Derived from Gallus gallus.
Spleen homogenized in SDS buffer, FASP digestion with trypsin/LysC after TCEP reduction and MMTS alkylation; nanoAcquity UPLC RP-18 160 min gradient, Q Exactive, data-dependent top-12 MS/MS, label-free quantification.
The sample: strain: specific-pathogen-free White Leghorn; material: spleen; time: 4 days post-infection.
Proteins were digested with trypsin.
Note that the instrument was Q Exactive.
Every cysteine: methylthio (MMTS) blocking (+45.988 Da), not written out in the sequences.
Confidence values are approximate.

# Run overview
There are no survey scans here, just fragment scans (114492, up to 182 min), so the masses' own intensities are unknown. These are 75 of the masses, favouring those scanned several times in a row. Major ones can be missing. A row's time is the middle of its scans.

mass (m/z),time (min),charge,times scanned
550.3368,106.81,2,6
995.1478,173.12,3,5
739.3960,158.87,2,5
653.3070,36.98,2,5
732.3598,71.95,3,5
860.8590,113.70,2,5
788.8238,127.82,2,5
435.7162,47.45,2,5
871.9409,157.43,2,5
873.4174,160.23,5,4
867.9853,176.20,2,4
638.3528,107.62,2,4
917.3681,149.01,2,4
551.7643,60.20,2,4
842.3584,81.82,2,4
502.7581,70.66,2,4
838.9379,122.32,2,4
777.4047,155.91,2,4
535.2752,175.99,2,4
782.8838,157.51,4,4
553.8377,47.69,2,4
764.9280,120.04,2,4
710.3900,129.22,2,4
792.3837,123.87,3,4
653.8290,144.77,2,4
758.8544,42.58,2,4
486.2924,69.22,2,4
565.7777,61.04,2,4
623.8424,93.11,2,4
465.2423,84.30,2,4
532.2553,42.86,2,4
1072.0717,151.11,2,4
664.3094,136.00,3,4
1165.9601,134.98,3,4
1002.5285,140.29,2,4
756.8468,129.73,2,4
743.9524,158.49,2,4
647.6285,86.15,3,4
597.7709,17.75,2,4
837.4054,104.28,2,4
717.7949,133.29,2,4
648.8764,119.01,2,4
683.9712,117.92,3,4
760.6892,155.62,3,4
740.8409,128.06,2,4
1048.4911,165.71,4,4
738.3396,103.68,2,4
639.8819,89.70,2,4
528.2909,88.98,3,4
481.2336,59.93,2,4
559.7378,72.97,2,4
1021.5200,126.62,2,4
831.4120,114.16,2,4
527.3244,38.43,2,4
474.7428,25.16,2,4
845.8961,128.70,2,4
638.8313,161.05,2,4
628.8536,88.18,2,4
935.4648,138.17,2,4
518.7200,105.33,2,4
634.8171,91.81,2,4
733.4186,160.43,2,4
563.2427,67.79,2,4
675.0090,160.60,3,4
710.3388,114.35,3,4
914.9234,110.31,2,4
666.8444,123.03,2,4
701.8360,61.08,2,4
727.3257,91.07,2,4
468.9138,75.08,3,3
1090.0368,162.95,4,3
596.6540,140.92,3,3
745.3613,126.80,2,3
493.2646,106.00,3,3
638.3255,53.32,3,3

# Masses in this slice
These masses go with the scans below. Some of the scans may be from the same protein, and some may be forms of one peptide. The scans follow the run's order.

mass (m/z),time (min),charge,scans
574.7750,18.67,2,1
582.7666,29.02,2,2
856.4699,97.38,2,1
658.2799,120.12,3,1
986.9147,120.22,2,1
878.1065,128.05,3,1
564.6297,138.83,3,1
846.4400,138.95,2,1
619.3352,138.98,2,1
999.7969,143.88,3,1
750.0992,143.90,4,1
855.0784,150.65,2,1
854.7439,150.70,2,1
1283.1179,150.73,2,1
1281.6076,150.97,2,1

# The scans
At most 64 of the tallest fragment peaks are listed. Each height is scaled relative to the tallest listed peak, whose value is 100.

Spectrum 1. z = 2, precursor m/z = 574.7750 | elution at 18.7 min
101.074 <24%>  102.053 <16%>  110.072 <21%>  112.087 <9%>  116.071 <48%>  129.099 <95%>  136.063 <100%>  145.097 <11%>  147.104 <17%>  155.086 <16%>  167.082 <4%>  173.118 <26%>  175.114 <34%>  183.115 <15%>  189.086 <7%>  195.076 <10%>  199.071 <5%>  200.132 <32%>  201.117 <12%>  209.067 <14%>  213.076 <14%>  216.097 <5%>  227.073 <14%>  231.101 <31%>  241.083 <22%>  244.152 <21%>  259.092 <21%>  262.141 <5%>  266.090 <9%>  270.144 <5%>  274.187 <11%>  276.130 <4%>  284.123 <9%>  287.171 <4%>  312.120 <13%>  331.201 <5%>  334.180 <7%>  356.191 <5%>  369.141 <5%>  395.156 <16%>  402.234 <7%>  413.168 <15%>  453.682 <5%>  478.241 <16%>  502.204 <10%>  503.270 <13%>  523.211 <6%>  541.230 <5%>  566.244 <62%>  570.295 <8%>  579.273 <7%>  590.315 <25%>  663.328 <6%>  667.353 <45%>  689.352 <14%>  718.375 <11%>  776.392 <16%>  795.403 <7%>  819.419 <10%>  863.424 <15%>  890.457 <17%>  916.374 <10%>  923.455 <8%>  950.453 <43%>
Peptide: EEATQSTSAKP
ID confidence: 99%
Protein: Family with sequence similarity 162 member A (FAM162A, F1NHG6)
Assignments: 116.07 -> y1; 231.10 -> a2; 590.32 -> y6; 241.08 -> b2-18; 259.09 -> b2; 890.46 -> y9; 102.05 -> a1; 413.17 -> b4-18; 312.12 -> b3-18; 718.38 -> y7; 819.42 -> y8; 402.23 -> y4; 541.23 -> b5-18; 287.17 -> internal-SAK

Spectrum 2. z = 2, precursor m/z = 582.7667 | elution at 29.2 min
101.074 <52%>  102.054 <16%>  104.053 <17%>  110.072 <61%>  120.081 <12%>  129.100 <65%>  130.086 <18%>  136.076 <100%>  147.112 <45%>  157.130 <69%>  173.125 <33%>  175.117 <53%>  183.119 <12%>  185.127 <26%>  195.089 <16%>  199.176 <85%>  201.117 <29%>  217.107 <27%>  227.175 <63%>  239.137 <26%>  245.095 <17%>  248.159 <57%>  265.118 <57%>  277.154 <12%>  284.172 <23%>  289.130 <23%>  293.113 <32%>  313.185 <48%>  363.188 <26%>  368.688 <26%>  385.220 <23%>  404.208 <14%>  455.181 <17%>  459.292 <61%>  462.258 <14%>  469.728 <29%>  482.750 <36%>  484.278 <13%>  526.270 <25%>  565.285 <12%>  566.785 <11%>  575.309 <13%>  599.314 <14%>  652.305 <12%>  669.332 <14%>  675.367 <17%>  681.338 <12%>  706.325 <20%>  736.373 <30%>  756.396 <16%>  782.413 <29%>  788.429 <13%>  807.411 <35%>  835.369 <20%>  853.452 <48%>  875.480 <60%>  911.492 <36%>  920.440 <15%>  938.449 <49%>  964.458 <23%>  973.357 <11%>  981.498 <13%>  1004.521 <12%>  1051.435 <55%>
Peptide: ISEEDEVDTK
ID confidence: 90%
Protein: Astrocytic phosphoprotein PEA-15 (LOC107049501, A0A3Q2UPE8)
Assignments: 248.16 -> y2; 1051.44 -> y9; 147.11 -> y1; 173.13 -> a2; 363.19 -> y3; 706.33 -> y6; 835.37 -> y7; 130.09 -> y1-17; 102.05 -> immonium E; 462.26 -> y4

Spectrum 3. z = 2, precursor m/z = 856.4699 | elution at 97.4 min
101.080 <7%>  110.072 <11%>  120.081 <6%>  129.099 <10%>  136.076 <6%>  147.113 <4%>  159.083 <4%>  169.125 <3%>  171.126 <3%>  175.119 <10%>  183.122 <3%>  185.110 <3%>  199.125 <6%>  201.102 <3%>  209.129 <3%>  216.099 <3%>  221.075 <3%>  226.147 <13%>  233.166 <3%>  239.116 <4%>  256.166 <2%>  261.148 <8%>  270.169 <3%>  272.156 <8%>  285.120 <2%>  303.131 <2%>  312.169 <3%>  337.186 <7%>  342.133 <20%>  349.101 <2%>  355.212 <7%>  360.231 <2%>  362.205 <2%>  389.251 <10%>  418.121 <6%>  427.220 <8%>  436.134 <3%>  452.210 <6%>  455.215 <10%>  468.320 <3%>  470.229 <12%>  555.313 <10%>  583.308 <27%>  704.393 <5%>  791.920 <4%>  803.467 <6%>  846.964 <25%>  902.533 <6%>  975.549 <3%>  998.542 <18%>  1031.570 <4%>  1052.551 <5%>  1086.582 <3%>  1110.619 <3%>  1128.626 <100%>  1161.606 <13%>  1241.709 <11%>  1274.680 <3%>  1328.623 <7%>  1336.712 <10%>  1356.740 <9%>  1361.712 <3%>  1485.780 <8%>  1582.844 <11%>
Peptide: KPEDIPEVVSIDTIR picked at isotope +1
ID confidence: 99%
Protein: Family with sequence similarity 162 member A (FAM162A, F1NHG6)
Assignments: 1128.63 -> y10; 583.31 -> b5; 846.96 -> precursor-18^2+; 342.13 -> internal-PED; 470.23 -> b4; 1241.71 -> y11; 1582.84 -> y14; 455.22 -> internal-PEDI; 389.25 -> y3; 555.31 -> a5; 175.12 -> y1; 1356.74 -> y12; 1485.78 -> y13; 337.19 -> b3-18; 803.47 -> y7; 902.53 -> y8; 452.21 -> b4-18; 704.39 -> y6; 791.92 -> y14^2+; 1031.57 -> y9; 1110.62 -> y10-18; 209.13 -> b2-17

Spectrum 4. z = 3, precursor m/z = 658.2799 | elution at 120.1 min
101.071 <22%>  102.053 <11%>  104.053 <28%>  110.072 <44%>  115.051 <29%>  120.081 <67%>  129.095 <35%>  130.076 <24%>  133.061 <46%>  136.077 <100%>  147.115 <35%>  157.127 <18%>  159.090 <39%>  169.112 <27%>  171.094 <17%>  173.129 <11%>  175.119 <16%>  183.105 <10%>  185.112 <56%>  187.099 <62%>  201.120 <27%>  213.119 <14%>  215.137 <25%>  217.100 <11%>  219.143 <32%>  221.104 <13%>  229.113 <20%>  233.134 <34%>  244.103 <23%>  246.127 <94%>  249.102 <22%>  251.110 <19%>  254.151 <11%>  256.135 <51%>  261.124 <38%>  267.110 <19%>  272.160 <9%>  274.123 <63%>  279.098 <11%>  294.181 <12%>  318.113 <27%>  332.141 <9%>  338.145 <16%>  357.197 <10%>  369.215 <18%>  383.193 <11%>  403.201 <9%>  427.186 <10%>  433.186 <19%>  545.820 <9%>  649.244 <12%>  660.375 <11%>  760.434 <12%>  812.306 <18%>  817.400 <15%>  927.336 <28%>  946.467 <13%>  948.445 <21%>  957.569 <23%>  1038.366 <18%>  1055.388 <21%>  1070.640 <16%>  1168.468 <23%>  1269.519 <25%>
Peptide: SWMEGLTLQDYSEHCK
ID confidence: 99%
Protein: 26S proteasome non-ATPase regulatory subunit 14 (PSMD14, E1C6N0)
Assignments: 136.08 -> immonium Y; 246.13 -> a2; 274.12 -> b2; 110.07 -> immonium H; 159.09 -> immonium W; 147.12 -> y1; 104.05 -> immonium M; 927.34 -> y7; 318.11 -> internal-MEG; 1269.52 -> y10; 1168.47 -> y9; 101.07 -> immonium Q; 1055.39 -> y8; 812.31 -> y6; 1038.37 -> y8-17; 649.24 -> y5; 254.15 -> internal-GLT-18; 272.16 -> internal-GLT

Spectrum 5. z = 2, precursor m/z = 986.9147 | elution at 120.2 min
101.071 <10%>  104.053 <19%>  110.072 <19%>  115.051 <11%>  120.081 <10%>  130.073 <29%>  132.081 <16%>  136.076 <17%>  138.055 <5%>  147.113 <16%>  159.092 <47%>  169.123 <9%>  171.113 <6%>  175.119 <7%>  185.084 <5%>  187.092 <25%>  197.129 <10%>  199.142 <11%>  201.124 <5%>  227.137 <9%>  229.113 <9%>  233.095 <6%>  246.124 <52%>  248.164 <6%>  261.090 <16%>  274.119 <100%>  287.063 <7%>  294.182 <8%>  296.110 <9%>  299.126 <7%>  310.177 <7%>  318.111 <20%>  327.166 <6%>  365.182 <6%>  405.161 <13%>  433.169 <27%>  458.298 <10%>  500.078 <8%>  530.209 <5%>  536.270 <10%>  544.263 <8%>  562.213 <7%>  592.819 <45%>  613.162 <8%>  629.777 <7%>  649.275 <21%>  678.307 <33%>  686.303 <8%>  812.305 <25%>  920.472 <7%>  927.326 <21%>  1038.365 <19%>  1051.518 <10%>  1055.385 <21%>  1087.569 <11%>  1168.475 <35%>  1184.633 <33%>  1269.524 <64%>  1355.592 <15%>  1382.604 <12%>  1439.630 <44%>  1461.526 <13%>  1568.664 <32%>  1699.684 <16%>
The same neutral mass as scan 4, in a different charge state and at about the same time. Recurring here: that scan's b2, y1, y6, y7, y8, y9 and y10.
Peptide: SWMEGLTLQDYSEHCK
ID confidence: 99%
Protein: 26S proteasome non-ATPase regulatory subunit 14 (PSMD14, E1C6N0)
Assignments: 274.12 -> b2; 1269.52 -> y10; 246.12 -> a2; 159.09 -> immonium W; 1439.63 -> y12; 1168.48 -> y9; 1568.66 -> y13; 433.17 -> y3; 812.31 -> y6; 927.33 -> y7; 1055.39 -> y8; 318.11 -> internal-MEG; 110.07 -> immonium H; 1038.37 -> y8-17; 104.05 -> immonium M; 136.08 -> immonium Y; 261.09 -> internal-ME; 147.11 -> y1; 405.16 -> b3; 1382.60 -> y11; 101.07 -> immonium Q; 296.11 -> y2; 686.30 -> b6-18; 562.21 -> y4; 287.06 -> internal-HC; 233.10 -> internal-ME-28; 171.11 -> internal-GL

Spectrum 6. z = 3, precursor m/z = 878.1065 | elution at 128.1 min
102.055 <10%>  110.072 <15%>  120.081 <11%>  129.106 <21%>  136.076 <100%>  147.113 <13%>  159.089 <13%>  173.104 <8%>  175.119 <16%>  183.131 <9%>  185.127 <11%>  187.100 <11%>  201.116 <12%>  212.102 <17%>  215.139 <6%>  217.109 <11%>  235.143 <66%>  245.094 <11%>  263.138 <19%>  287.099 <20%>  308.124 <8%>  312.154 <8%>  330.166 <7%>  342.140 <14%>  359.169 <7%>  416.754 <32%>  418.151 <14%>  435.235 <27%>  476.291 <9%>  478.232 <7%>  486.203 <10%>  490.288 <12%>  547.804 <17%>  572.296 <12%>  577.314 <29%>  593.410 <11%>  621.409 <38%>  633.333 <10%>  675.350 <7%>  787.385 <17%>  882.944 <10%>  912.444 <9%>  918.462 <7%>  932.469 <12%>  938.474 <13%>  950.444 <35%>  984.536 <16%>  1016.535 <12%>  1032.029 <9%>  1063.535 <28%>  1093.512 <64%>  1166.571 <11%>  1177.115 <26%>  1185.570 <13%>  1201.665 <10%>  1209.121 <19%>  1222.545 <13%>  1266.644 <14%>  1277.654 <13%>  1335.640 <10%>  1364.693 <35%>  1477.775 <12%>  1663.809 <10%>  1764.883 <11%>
Peptide: YVSGYGLQTGEISTLIYNTHPYR
ID confidence: 99%
Protein: Phosphatidylinositol glycan anchor biosynthesis class T (PIGT, F1P2G6)
Assignments: 136.08 -> immonium Y; 235.14 -> a2; 1364.69 -> y11; 950.44 -> y7; 1063.54 -> y8; 435.24 -> y3; 263.14 -> b2; 787.39 -> y6; 175.12 -> y1; 110.07 -> immonium H; 938.47 -> y16-17^2+; 1185.57 -> y21^2+; 1277.65 -> y10; 1477.78 -> y12; 572.30 -> y4; 1764.88 -> y15; 102.06 -> immonium E; 882.94 -> y15^2+; 1032.03 -> y18^2+; 308.12 -> internal-SGY; 312.15 -> internal-EIS-18; 330.17 -> internal-EIS; 215.14 -> internal-TL

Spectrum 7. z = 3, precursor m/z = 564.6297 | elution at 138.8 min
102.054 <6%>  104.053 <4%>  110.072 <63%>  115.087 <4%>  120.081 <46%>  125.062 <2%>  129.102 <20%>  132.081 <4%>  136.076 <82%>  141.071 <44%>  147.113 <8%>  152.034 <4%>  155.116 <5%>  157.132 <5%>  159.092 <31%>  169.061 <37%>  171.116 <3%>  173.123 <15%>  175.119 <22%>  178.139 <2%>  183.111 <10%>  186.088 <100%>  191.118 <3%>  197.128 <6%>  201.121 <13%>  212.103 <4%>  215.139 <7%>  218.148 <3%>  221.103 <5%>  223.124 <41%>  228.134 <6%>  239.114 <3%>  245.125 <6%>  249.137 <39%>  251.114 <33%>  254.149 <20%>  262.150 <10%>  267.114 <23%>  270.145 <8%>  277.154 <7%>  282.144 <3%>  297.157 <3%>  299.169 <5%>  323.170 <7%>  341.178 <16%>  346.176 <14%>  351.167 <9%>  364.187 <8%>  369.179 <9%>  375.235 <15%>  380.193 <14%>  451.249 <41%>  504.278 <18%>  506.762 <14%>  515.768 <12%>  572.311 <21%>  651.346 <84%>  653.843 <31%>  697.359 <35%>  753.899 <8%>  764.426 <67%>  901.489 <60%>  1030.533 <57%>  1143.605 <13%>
Peptide: ANLSYIEHIFEISR
ID confidence: 99%
Protein: Astrocytic phosphoprotein PEA-15 (LOC107049501, A0A3Q2UPE8)
Assignments: 186.09 -> b2; 651.35 -> y5; 136.08 -> immonium Y; 764.43 -> y6; 110.07 -> immonium H; 901.49 -> y7; 1030.53 -> y8; 120.08 -> immonium F; 451.25 -> y7^2+; 169.06 -> b2-17; 697.36 -> y11^2+; 653.84 -> y10^2+; 175.12 -> y1; 572.31 -> y9^2+; 504.28 -> y4; 375.24 -> y3; 380.19 -> internal-IEH; 346.18 -> internal-LSY-18; 506.76 -> y8-18^2+; 201.12 -> internal-LS; 1143.61 -> y9; 515.77 -> y8^2+; 262.15 -> y2; 369.18 -> b4-17; 364.19 -> internal-LSY; 753.90 -> y12^2+; 277.15 -> internal-YI; 228.13 -> internal-NL; 102.05 -> immonium E; 245.13 -> y2-17; 299.17 -> b3; 282.14 -> b3-17

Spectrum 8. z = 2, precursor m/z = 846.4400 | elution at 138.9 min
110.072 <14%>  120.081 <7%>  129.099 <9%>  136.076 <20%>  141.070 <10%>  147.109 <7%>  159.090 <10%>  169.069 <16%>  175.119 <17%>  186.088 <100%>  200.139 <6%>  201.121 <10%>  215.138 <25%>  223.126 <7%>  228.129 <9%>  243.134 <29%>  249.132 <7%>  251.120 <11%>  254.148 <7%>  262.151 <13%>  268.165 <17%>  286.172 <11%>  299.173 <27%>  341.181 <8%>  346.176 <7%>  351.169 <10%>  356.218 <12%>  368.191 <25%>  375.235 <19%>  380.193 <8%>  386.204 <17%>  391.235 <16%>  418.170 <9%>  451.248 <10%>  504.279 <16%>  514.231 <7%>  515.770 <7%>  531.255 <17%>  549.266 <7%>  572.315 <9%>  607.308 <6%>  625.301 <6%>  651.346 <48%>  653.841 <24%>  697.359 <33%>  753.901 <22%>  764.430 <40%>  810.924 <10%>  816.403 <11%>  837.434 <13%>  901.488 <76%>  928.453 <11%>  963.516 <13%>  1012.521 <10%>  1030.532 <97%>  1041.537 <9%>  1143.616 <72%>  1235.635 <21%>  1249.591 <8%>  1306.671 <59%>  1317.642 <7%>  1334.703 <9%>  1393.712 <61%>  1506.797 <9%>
The same neutral mass as scan 7, at another charge and at about the same time. Shared peaks include scan 7's y7^2+, y8, y8^2+, y9, y9^2+, y10^2+, y11^2+ and y12^2+.
Peptide: ANLSYIEHIFEISR
ID confidence: 99%
Protein: Astrocytic phosphoprotein PEA-15 (LOC107049501, A0A3Q2UPE8)
Assignments: 186.09 -> b2; 1030.53 -> y8; 901.49 -> y7; 1143.62 -> y9; 1393.71 -> y11; 1306.67 -> y10; 651.35 -> y5; 764.43 -> y6; 697.36 -> y11^2+; 299.17 -> b3; 368.19 -> b4-18; 653.84 -> y10^2+; 753.90 -> y12^2+; 136.08 -> immonium Y; 375.24 -> y3; 386.20 -> b4; 531.26 -> b5-18; 175.12 -> y1; 504.28 -> y4; 110.07 -> immonium H; 262.15 -> y2; 837.43 -> precursor-18^2+; 928.45 -> b8; 451.25 -> y7^2+; 1012.52 -> y8-18; 810.92 -> y13^2+; 1506.80 -> y12; 572.32 -> y9^2+; 1041.54 -> b9; 380.19 -> internal-IEH; 515.77 -> y8^2+; 120.08 -> immonium F; 549.27 -> b5; 1317.64 -> b11
Further peaks fit a co-eluting peptide: EILVGDVGVTVTDPFK (2+), giving 243.13 -> b2; 356.22 -> b3; 391.24 -> y3; 607.31 -> y5; 963.52 -> y9

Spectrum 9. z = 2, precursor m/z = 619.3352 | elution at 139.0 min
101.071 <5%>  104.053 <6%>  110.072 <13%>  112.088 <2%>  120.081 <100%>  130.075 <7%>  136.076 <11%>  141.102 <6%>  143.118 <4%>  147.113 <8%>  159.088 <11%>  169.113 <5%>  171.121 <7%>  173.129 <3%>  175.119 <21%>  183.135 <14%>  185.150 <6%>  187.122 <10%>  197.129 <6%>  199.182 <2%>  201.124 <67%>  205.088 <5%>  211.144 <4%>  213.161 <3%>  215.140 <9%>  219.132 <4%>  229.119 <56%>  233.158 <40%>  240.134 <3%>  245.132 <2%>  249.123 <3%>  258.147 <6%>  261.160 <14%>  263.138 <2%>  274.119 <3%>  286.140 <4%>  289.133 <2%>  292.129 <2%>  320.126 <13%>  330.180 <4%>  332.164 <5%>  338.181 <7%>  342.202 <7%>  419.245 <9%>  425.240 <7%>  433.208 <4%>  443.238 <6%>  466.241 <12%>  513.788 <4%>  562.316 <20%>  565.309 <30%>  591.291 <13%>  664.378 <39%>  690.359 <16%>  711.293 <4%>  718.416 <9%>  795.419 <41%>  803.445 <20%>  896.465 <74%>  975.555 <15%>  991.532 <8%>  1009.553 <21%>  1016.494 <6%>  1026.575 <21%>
Peptide: DLLTMVVQYR
ID confidence: 99%
Protein: Astrocytic phosphoprotein PEA-15 (LOC107049501, A0A3Q2UPE8)
Assignments: 896.47 -> y7; 201.12 -> a2; 229.12 -> b2; 795.42 -> y6; 664.38 -> y5; 565.31 -> y4; 175.12 -> y1; 1009.55 -> y8; 466.24 -> y3; 136.08 -> immonium Y; 215.14 -> internal-LT; 991.53 -> y8-18; 338.18 -> y2; 425.24 -> b4-18; 342.20 -> b3; 104.05 -> immonium M; 197.13 -> internal-LT-18; 332.16 -> internal-TMV; 101.07 -> immonium Q; 292.13 -> internal-QY; 112.09 -> immonium R-17

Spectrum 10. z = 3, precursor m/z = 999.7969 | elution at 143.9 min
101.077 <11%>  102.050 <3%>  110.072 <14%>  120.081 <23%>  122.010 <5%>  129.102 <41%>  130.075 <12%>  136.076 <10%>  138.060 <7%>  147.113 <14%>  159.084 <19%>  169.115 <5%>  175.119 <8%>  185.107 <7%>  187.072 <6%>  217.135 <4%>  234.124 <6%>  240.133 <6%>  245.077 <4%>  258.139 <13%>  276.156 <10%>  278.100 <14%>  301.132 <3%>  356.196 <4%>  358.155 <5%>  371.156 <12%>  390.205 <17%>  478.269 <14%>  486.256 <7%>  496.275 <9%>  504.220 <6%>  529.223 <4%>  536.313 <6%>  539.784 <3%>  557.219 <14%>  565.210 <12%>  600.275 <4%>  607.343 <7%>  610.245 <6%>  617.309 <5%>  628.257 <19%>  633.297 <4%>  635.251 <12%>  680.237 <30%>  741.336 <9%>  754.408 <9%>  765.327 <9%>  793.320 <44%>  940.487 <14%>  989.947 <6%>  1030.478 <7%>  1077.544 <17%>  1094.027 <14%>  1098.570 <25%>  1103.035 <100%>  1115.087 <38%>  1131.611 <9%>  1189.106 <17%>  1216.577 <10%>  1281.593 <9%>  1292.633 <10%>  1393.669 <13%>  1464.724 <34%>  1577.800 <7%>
Peptide: SACKEDIPSGEGEAIATSQHWFAFLEK
ID confidence: 99%
Protein: Astrocytic phosphoprotein PEA-15 (LOC107049501, A0A3Q2UPE8)
Assignments: 1103.04 -> y20^2+; 793.32 -> b7; 129.10 -> y1-18; 1464.72 -> y12; 680.24 -> b6; 120.08 -> immonium F; 1077.54 -> y8; 147.11 -> y1; 278.10 -> internal-CK; 557.22 -> internal-PSGEGE; 940.49 -> y7; 110.07 -> immonium H; 1094.03 -> y20-18^2+; 1393.67 -> y11; 565.21 -> b5; 371.16 -> internal-PSGE; 276.16 -> y2; 1292.63 -> y10; 1281.59 -> y23^2+; 765.33 -> a7; 754.41 -> y6; 1577.80 -> y13; 607.34 -> y5; 486.26 -> internal-KEDI; 536.31 -> y4; 187.07 -> internal-GE; 245.08 -> internal-ED

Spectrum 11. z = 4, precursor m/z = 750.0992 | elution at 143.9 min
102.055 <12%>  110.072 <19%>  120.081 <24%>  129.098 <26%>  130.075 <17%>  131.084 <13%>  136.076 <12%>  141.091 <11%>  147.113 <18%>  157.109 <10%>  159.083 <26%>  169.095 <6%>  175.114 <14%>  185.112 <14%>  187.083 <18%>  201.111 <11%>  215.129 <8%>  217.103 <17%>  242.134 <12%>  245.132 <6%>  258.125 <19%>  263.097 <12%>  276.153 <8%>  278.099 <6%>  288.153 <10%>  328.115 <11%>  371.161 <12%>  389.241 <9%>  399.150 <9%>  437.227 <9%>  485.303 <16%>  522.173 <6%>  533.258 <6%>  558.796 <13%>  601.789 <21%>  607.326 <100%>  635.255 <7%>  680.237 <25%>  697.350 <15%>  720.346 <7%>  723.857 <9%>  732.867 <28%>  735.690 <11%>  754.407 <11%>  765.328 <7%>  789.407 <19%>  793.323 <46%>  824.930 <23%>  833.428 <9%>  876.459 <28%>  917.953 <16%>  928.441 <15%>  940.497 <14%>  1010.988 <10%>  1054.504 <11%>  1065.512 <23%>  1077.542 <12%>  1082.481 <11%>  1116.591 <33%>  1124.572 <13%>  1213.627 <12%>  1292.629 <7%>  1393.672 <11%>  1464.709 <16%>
Same neutral mass as scan 10, in a different charge state and at about the same time. The peaks in common include scan 10's y1, y2, y6, y7, y8, y10, y11 and y12.
Peptide: SACKEDIPSGEGEAIATSQHWFAFLEK
ID confidence: 99%
Protein: Astrocytic phosphoprotein PEA-15 (LOC107049501, A0A3Q2UPE8)
Assignments: 793.32 -> b7; 732.87 -> y12^2+; 680.24 -> b6; 120.08 -> immonium F; 824.93 -> y14^2+; 789.41 -> y13^2+; 110.07 -> immonium H; 147.11 -> y1; 917.95 -> y16^2+; 1464.71 -> y12; 697.35 -> y11^2+; 940.50 -> y7; 131.08 -> a2; 102.06 -> immonium E; 1077.54 -> y8; 1393.67 -> y11; 1054.50 -> y19^2+; 735.69 -> y20^3+; 754.41 -> y6; 1010.99 -> y18^2+; 389.24 -> y3; 723.86 -> y12-18^2+; 276.15 -> y2; 1292.63 -> y10; 765.33 -> a7

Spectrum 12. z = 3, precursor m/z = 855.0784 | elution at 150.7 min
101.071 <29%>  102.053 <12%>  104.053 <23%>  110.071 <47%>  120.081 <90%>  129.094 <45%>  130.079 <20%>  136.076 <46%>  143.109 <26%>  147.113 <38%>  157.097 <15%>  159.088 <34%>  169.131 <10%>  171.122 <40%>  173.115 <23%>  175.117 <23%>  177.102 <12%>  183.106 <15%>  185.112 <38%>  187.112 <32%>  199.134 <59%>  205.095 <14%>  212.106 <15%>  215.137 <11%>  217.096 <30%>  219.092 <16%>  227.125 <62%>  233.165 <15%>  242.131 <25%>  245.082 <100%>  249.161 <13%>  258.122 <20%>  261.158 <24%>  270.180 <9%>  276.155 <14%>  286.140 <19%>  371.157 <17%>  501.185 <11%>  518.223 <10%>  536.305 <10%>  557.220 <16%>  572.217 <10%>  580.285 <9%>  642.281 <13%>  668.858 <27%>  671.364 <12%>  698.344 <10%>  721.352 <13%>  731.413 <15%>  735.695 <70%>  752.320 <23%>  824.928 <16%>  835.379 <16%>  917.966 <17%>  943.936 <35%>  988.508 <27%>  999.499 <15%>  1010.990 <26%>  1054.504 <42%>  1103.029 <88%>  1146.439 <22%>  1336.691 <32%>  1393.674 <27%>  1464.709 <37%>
Peptide: EDIPSGEGEAIATSQHWFAFLEK picked at isotope +1
ID confidence: 99%
Protein: Astrocytic phosphoprotein PEA-15 (LOC107049501, A0A3Q2UPE8)
Assignments: 120.08 -> immonium F; 1103.03 -> y20^2+; 735.70 -> y20^3+; 110.07 -> immonium H; 1054.50 -> y19^2+; 147.11 -> y1; 1464.71 -> y12; 101.07 -> immonium Q; 1393.67 -> y11; 1010.99 -> y18^2+; 371.16 -> internal-PSGE; 917.97 -> y16^2+; 557.22 -> internal-PSGEGE; 824.93 -> y14^2+; 276.16 -> y2; 536.31 -> y4

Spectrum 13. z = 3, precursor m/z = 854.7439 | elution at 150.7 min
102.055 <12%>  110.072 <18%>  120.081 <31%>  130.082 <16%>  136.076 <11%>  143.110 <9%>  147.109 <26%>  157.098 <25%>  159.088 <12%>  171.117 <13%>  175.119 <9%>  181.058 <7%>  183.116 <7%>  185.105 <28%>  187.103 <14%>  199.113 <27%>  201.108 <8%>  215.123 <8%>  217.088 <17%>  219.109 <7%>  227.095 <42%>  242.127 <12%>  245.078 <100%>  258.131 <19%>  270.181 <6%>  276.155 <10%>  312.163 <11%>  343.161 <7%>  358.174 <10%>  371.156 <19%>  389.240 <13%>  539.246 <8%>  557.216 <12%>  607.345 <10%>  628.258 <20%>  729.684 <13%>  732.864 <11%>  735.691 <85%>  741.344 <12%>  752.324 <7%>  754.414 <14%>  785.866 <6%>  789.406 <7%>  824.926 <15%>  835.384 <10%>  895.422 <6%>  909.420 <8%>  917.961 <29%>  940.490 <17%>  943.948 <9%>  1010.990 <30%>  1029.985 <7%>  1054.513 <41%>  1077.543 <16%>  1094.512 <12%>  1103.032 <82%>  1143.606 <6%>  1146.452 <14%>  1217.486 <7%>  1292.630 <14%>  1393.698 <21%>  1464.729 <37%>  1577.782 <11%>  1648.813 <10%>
Compared with scan 11, the neutral mass is about 435.16 Da lighter. The peaks in common include that scan's y12, y12^2+, y13^2+, y14^2+, y16^2+, y18^2+, y19^2+ and y20^3+. Shifted by that mass: scan 11's b6 to 245.08 (b2 here).
Peptide: EDIPSGEGEAIATSQHWFAFLEK
ID confidence: 99%
Protein: Astrocytic phosphoprotein PEA-15 (LOC107049501, A0A3Q2UPE8)
Assignments: 245.08 -> b2; 735.69 -> y20^3+; 1103.03 -> y20^2+; 1054.51 -> y19^2+; 1464.73 -> y12; 120.08 -> immonium F; 1010.99 -> y18^2+; 917.96 -> y16^2+; 1393.70 -> y11; 371.16 -> internal-PSGE; 110.07 -> immonium H; 940.49 -> y7; 1077.54 -> y8; 824.93 -> y14^2+; 754.41 -> y6; 1292.63 -> y10; 389.24 -> y3; 557.22 -> internal-PSGEGE; 1094.51 -> y20-17^2+; 102.06 -> a1; 732.86 -> y12^2+; 607.35 -> y5; 276.16 -> y2; 789.41 -> y13^2+

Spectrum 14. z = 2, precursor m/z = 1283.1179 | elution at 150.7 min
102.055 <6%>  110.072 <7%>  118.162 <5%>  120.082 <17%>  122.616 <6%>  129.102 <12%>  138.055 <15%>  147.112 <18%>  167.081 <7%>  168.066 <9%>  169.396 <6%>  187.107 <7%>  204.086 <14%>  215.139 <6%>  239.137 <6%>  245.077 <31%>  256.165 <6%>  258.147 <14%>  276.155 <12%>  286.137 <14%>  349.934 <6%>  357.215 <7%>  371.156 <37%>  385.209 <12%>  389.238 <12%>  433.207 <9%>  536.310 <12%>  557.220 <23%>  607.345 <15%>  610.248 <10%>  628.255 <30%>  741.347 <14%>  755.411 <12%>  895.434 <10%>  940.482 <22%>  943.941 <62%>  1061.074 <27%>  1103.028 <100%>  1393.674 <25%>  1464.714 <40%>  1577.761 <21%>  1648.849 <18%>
Peptide: EDIPSGEGEAIATSQHWFAFLEK picked at isotope +3
ID confidence: 99%
Protein: Astrocytic phosphoprotein PEA-15 (LOC107049501, A0A3Q2UPE8)
Assignments: 1103.03 -> y20^2+; 1464.71 -> y12; 371.16 -> internal-PSGE; 245.08 -> b2; 1393.67 -> y11; 557.22 -> internal-PSGEGE; 940.48 -> y7; 1648.85 -> y14; 147.11 -> y1; 120.08 -> immonium F; 607.35 -> y5; 258.15 -> y2-18; 536.31 -> y4; 385.21 -> internal-EAIA; 276.16 -> y2; 389.24 -> y3; 129.10 -> y1-18; 110.07 -> immonium H; 357.22 -> internal-AIAT; 256.17 -> internal-AIA; 102.06 -> a1

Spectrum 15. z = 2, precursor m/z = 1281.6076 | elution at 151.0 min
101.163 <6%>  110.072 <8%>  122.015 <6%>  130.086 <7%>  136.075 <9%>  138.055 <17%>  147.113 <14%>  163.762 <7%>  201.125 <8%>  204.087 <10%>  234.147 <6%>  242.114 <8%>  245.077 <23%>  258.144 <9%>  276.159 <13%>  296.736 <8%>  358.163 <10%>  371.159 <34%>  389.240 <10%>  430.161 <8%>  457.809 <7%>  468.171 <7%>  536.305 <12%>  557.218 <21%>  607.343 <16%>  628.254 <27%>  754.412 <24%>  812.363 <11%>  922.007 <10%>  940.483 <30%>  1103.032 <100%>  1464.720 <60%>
Same neutral mass as scan 13, at another charge and at about the same time. The peaks in common include scan 13's b2, y2, y3, y5, y6, y7, y12 and y20^2+.
Peptide: EDIPSGEGEAIATSQHWFAFLEK
ID confidence: 90%
Protein: Astrocytic phosphoprotein PEA-15 (LOC107049501, A0A3Q2UPE8)
Assignments: 1103.03 -> y20^2+; 1464.72 -> y12; 940.48 -> y7; 754.41 -> y6; 245.08 -> b2; 557.22 -> internal-PSGEGE; 607.34 -> y5; 147.11 -> y1; 276.16 -> y2; 536.31 -> y4; 389.24 -> y3; 358.16 -> b3; 258.14 -> y2-18; 110.07 -> immonium H; 242.11 -> internal-PSG; 130.09 -> y1-17

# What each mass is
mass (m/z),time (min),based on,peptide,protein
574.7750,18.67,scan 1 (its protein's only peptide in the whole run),EEATQSTSAKP,FAM162A (rests on one peptide)
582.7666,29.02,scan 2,ISEEDEVDTK,Astrocytic phosphoprotein PEA-15 (A0A3Q2UPE8)
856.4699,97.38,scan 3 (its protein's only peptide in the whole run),KPEDIPEVVSIDTIR picked at isotope +1,FAM162A (rests on one peptide)
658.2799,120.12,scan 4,SWMEGLTLQDYSEHCK,PSMD14
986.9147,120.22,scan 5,SWMEGLTLQDYSEHCK,PSMD14
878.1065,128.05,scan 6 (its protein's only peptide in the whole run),YVSGYGLQTGEISTLIYNTHPYR,PIGT (rests on one peptide)
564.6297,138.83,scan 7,ANLSYIEHIFEISR,Astrocytic phosphoprotein PEA-15 (A0A3Q2UPE8)
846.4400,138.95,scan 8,ANLSYIEHIFEISR,Astrocytic phosphoprotein PEA-15 (A0A3Q2UPE8)
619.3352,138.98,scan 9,DLLTMVVQYR,Astrocytic phosphoprotein PEA-15 (A0A3Q2UPE8)
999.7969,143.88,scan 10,SACKEDIPSGEGEAIATSQHWFAFLEK,Astrocytic phosphoprotein PEA-15 (A0A3Q2UPE8)
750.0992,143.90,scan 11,SACKEDIPSGEGEAIATSQHWFAFLEK,Astrocytic phosphoprotein PEA-15 (A0A3Q2UPE8)
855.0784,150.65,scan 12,EDIPSGEGEAIATSQHWFAFLEK picked at isotope +1,Astrocytic phosphoprotein PEA-15 (A0A3Q2UPE8)
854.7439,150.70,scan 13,EDIPSGEGEAIATSQHWFAFLEK,Astrocytic phosphoprotein PEA-15 (A0A3Q2UPE8)
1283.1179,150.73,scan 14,EDIPSGEGEAIATSQHWFAFLEK picked at isotope +3,Astrocytic phosphoprotein PEA-15 (A0A3Q2UPE8)
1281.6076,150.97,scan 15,EDIPSGEGEAIATSQHWFAFLEK,Astrocytic phosphoprotein PEA-15 (A0A3Q2UPE8)

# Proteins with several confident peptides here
- Scans 1 and 3: 2 peptides of Family with sequence similarity 162 member A (FAM162A, F1NHG6). These scans cover residues 75-89 and 141-151 of its 151 residues.
- Scans 2, 7, 8, 9, 10, 11, 12, 13, 14 and 15: 5 peptides of Astrocytic phosphoprotein PEA-15 (LOC107049501, A0A3Q2UPE8). These scans cover residues 25-51, 58-71, 74-83 and 89-98 of its 130 residues.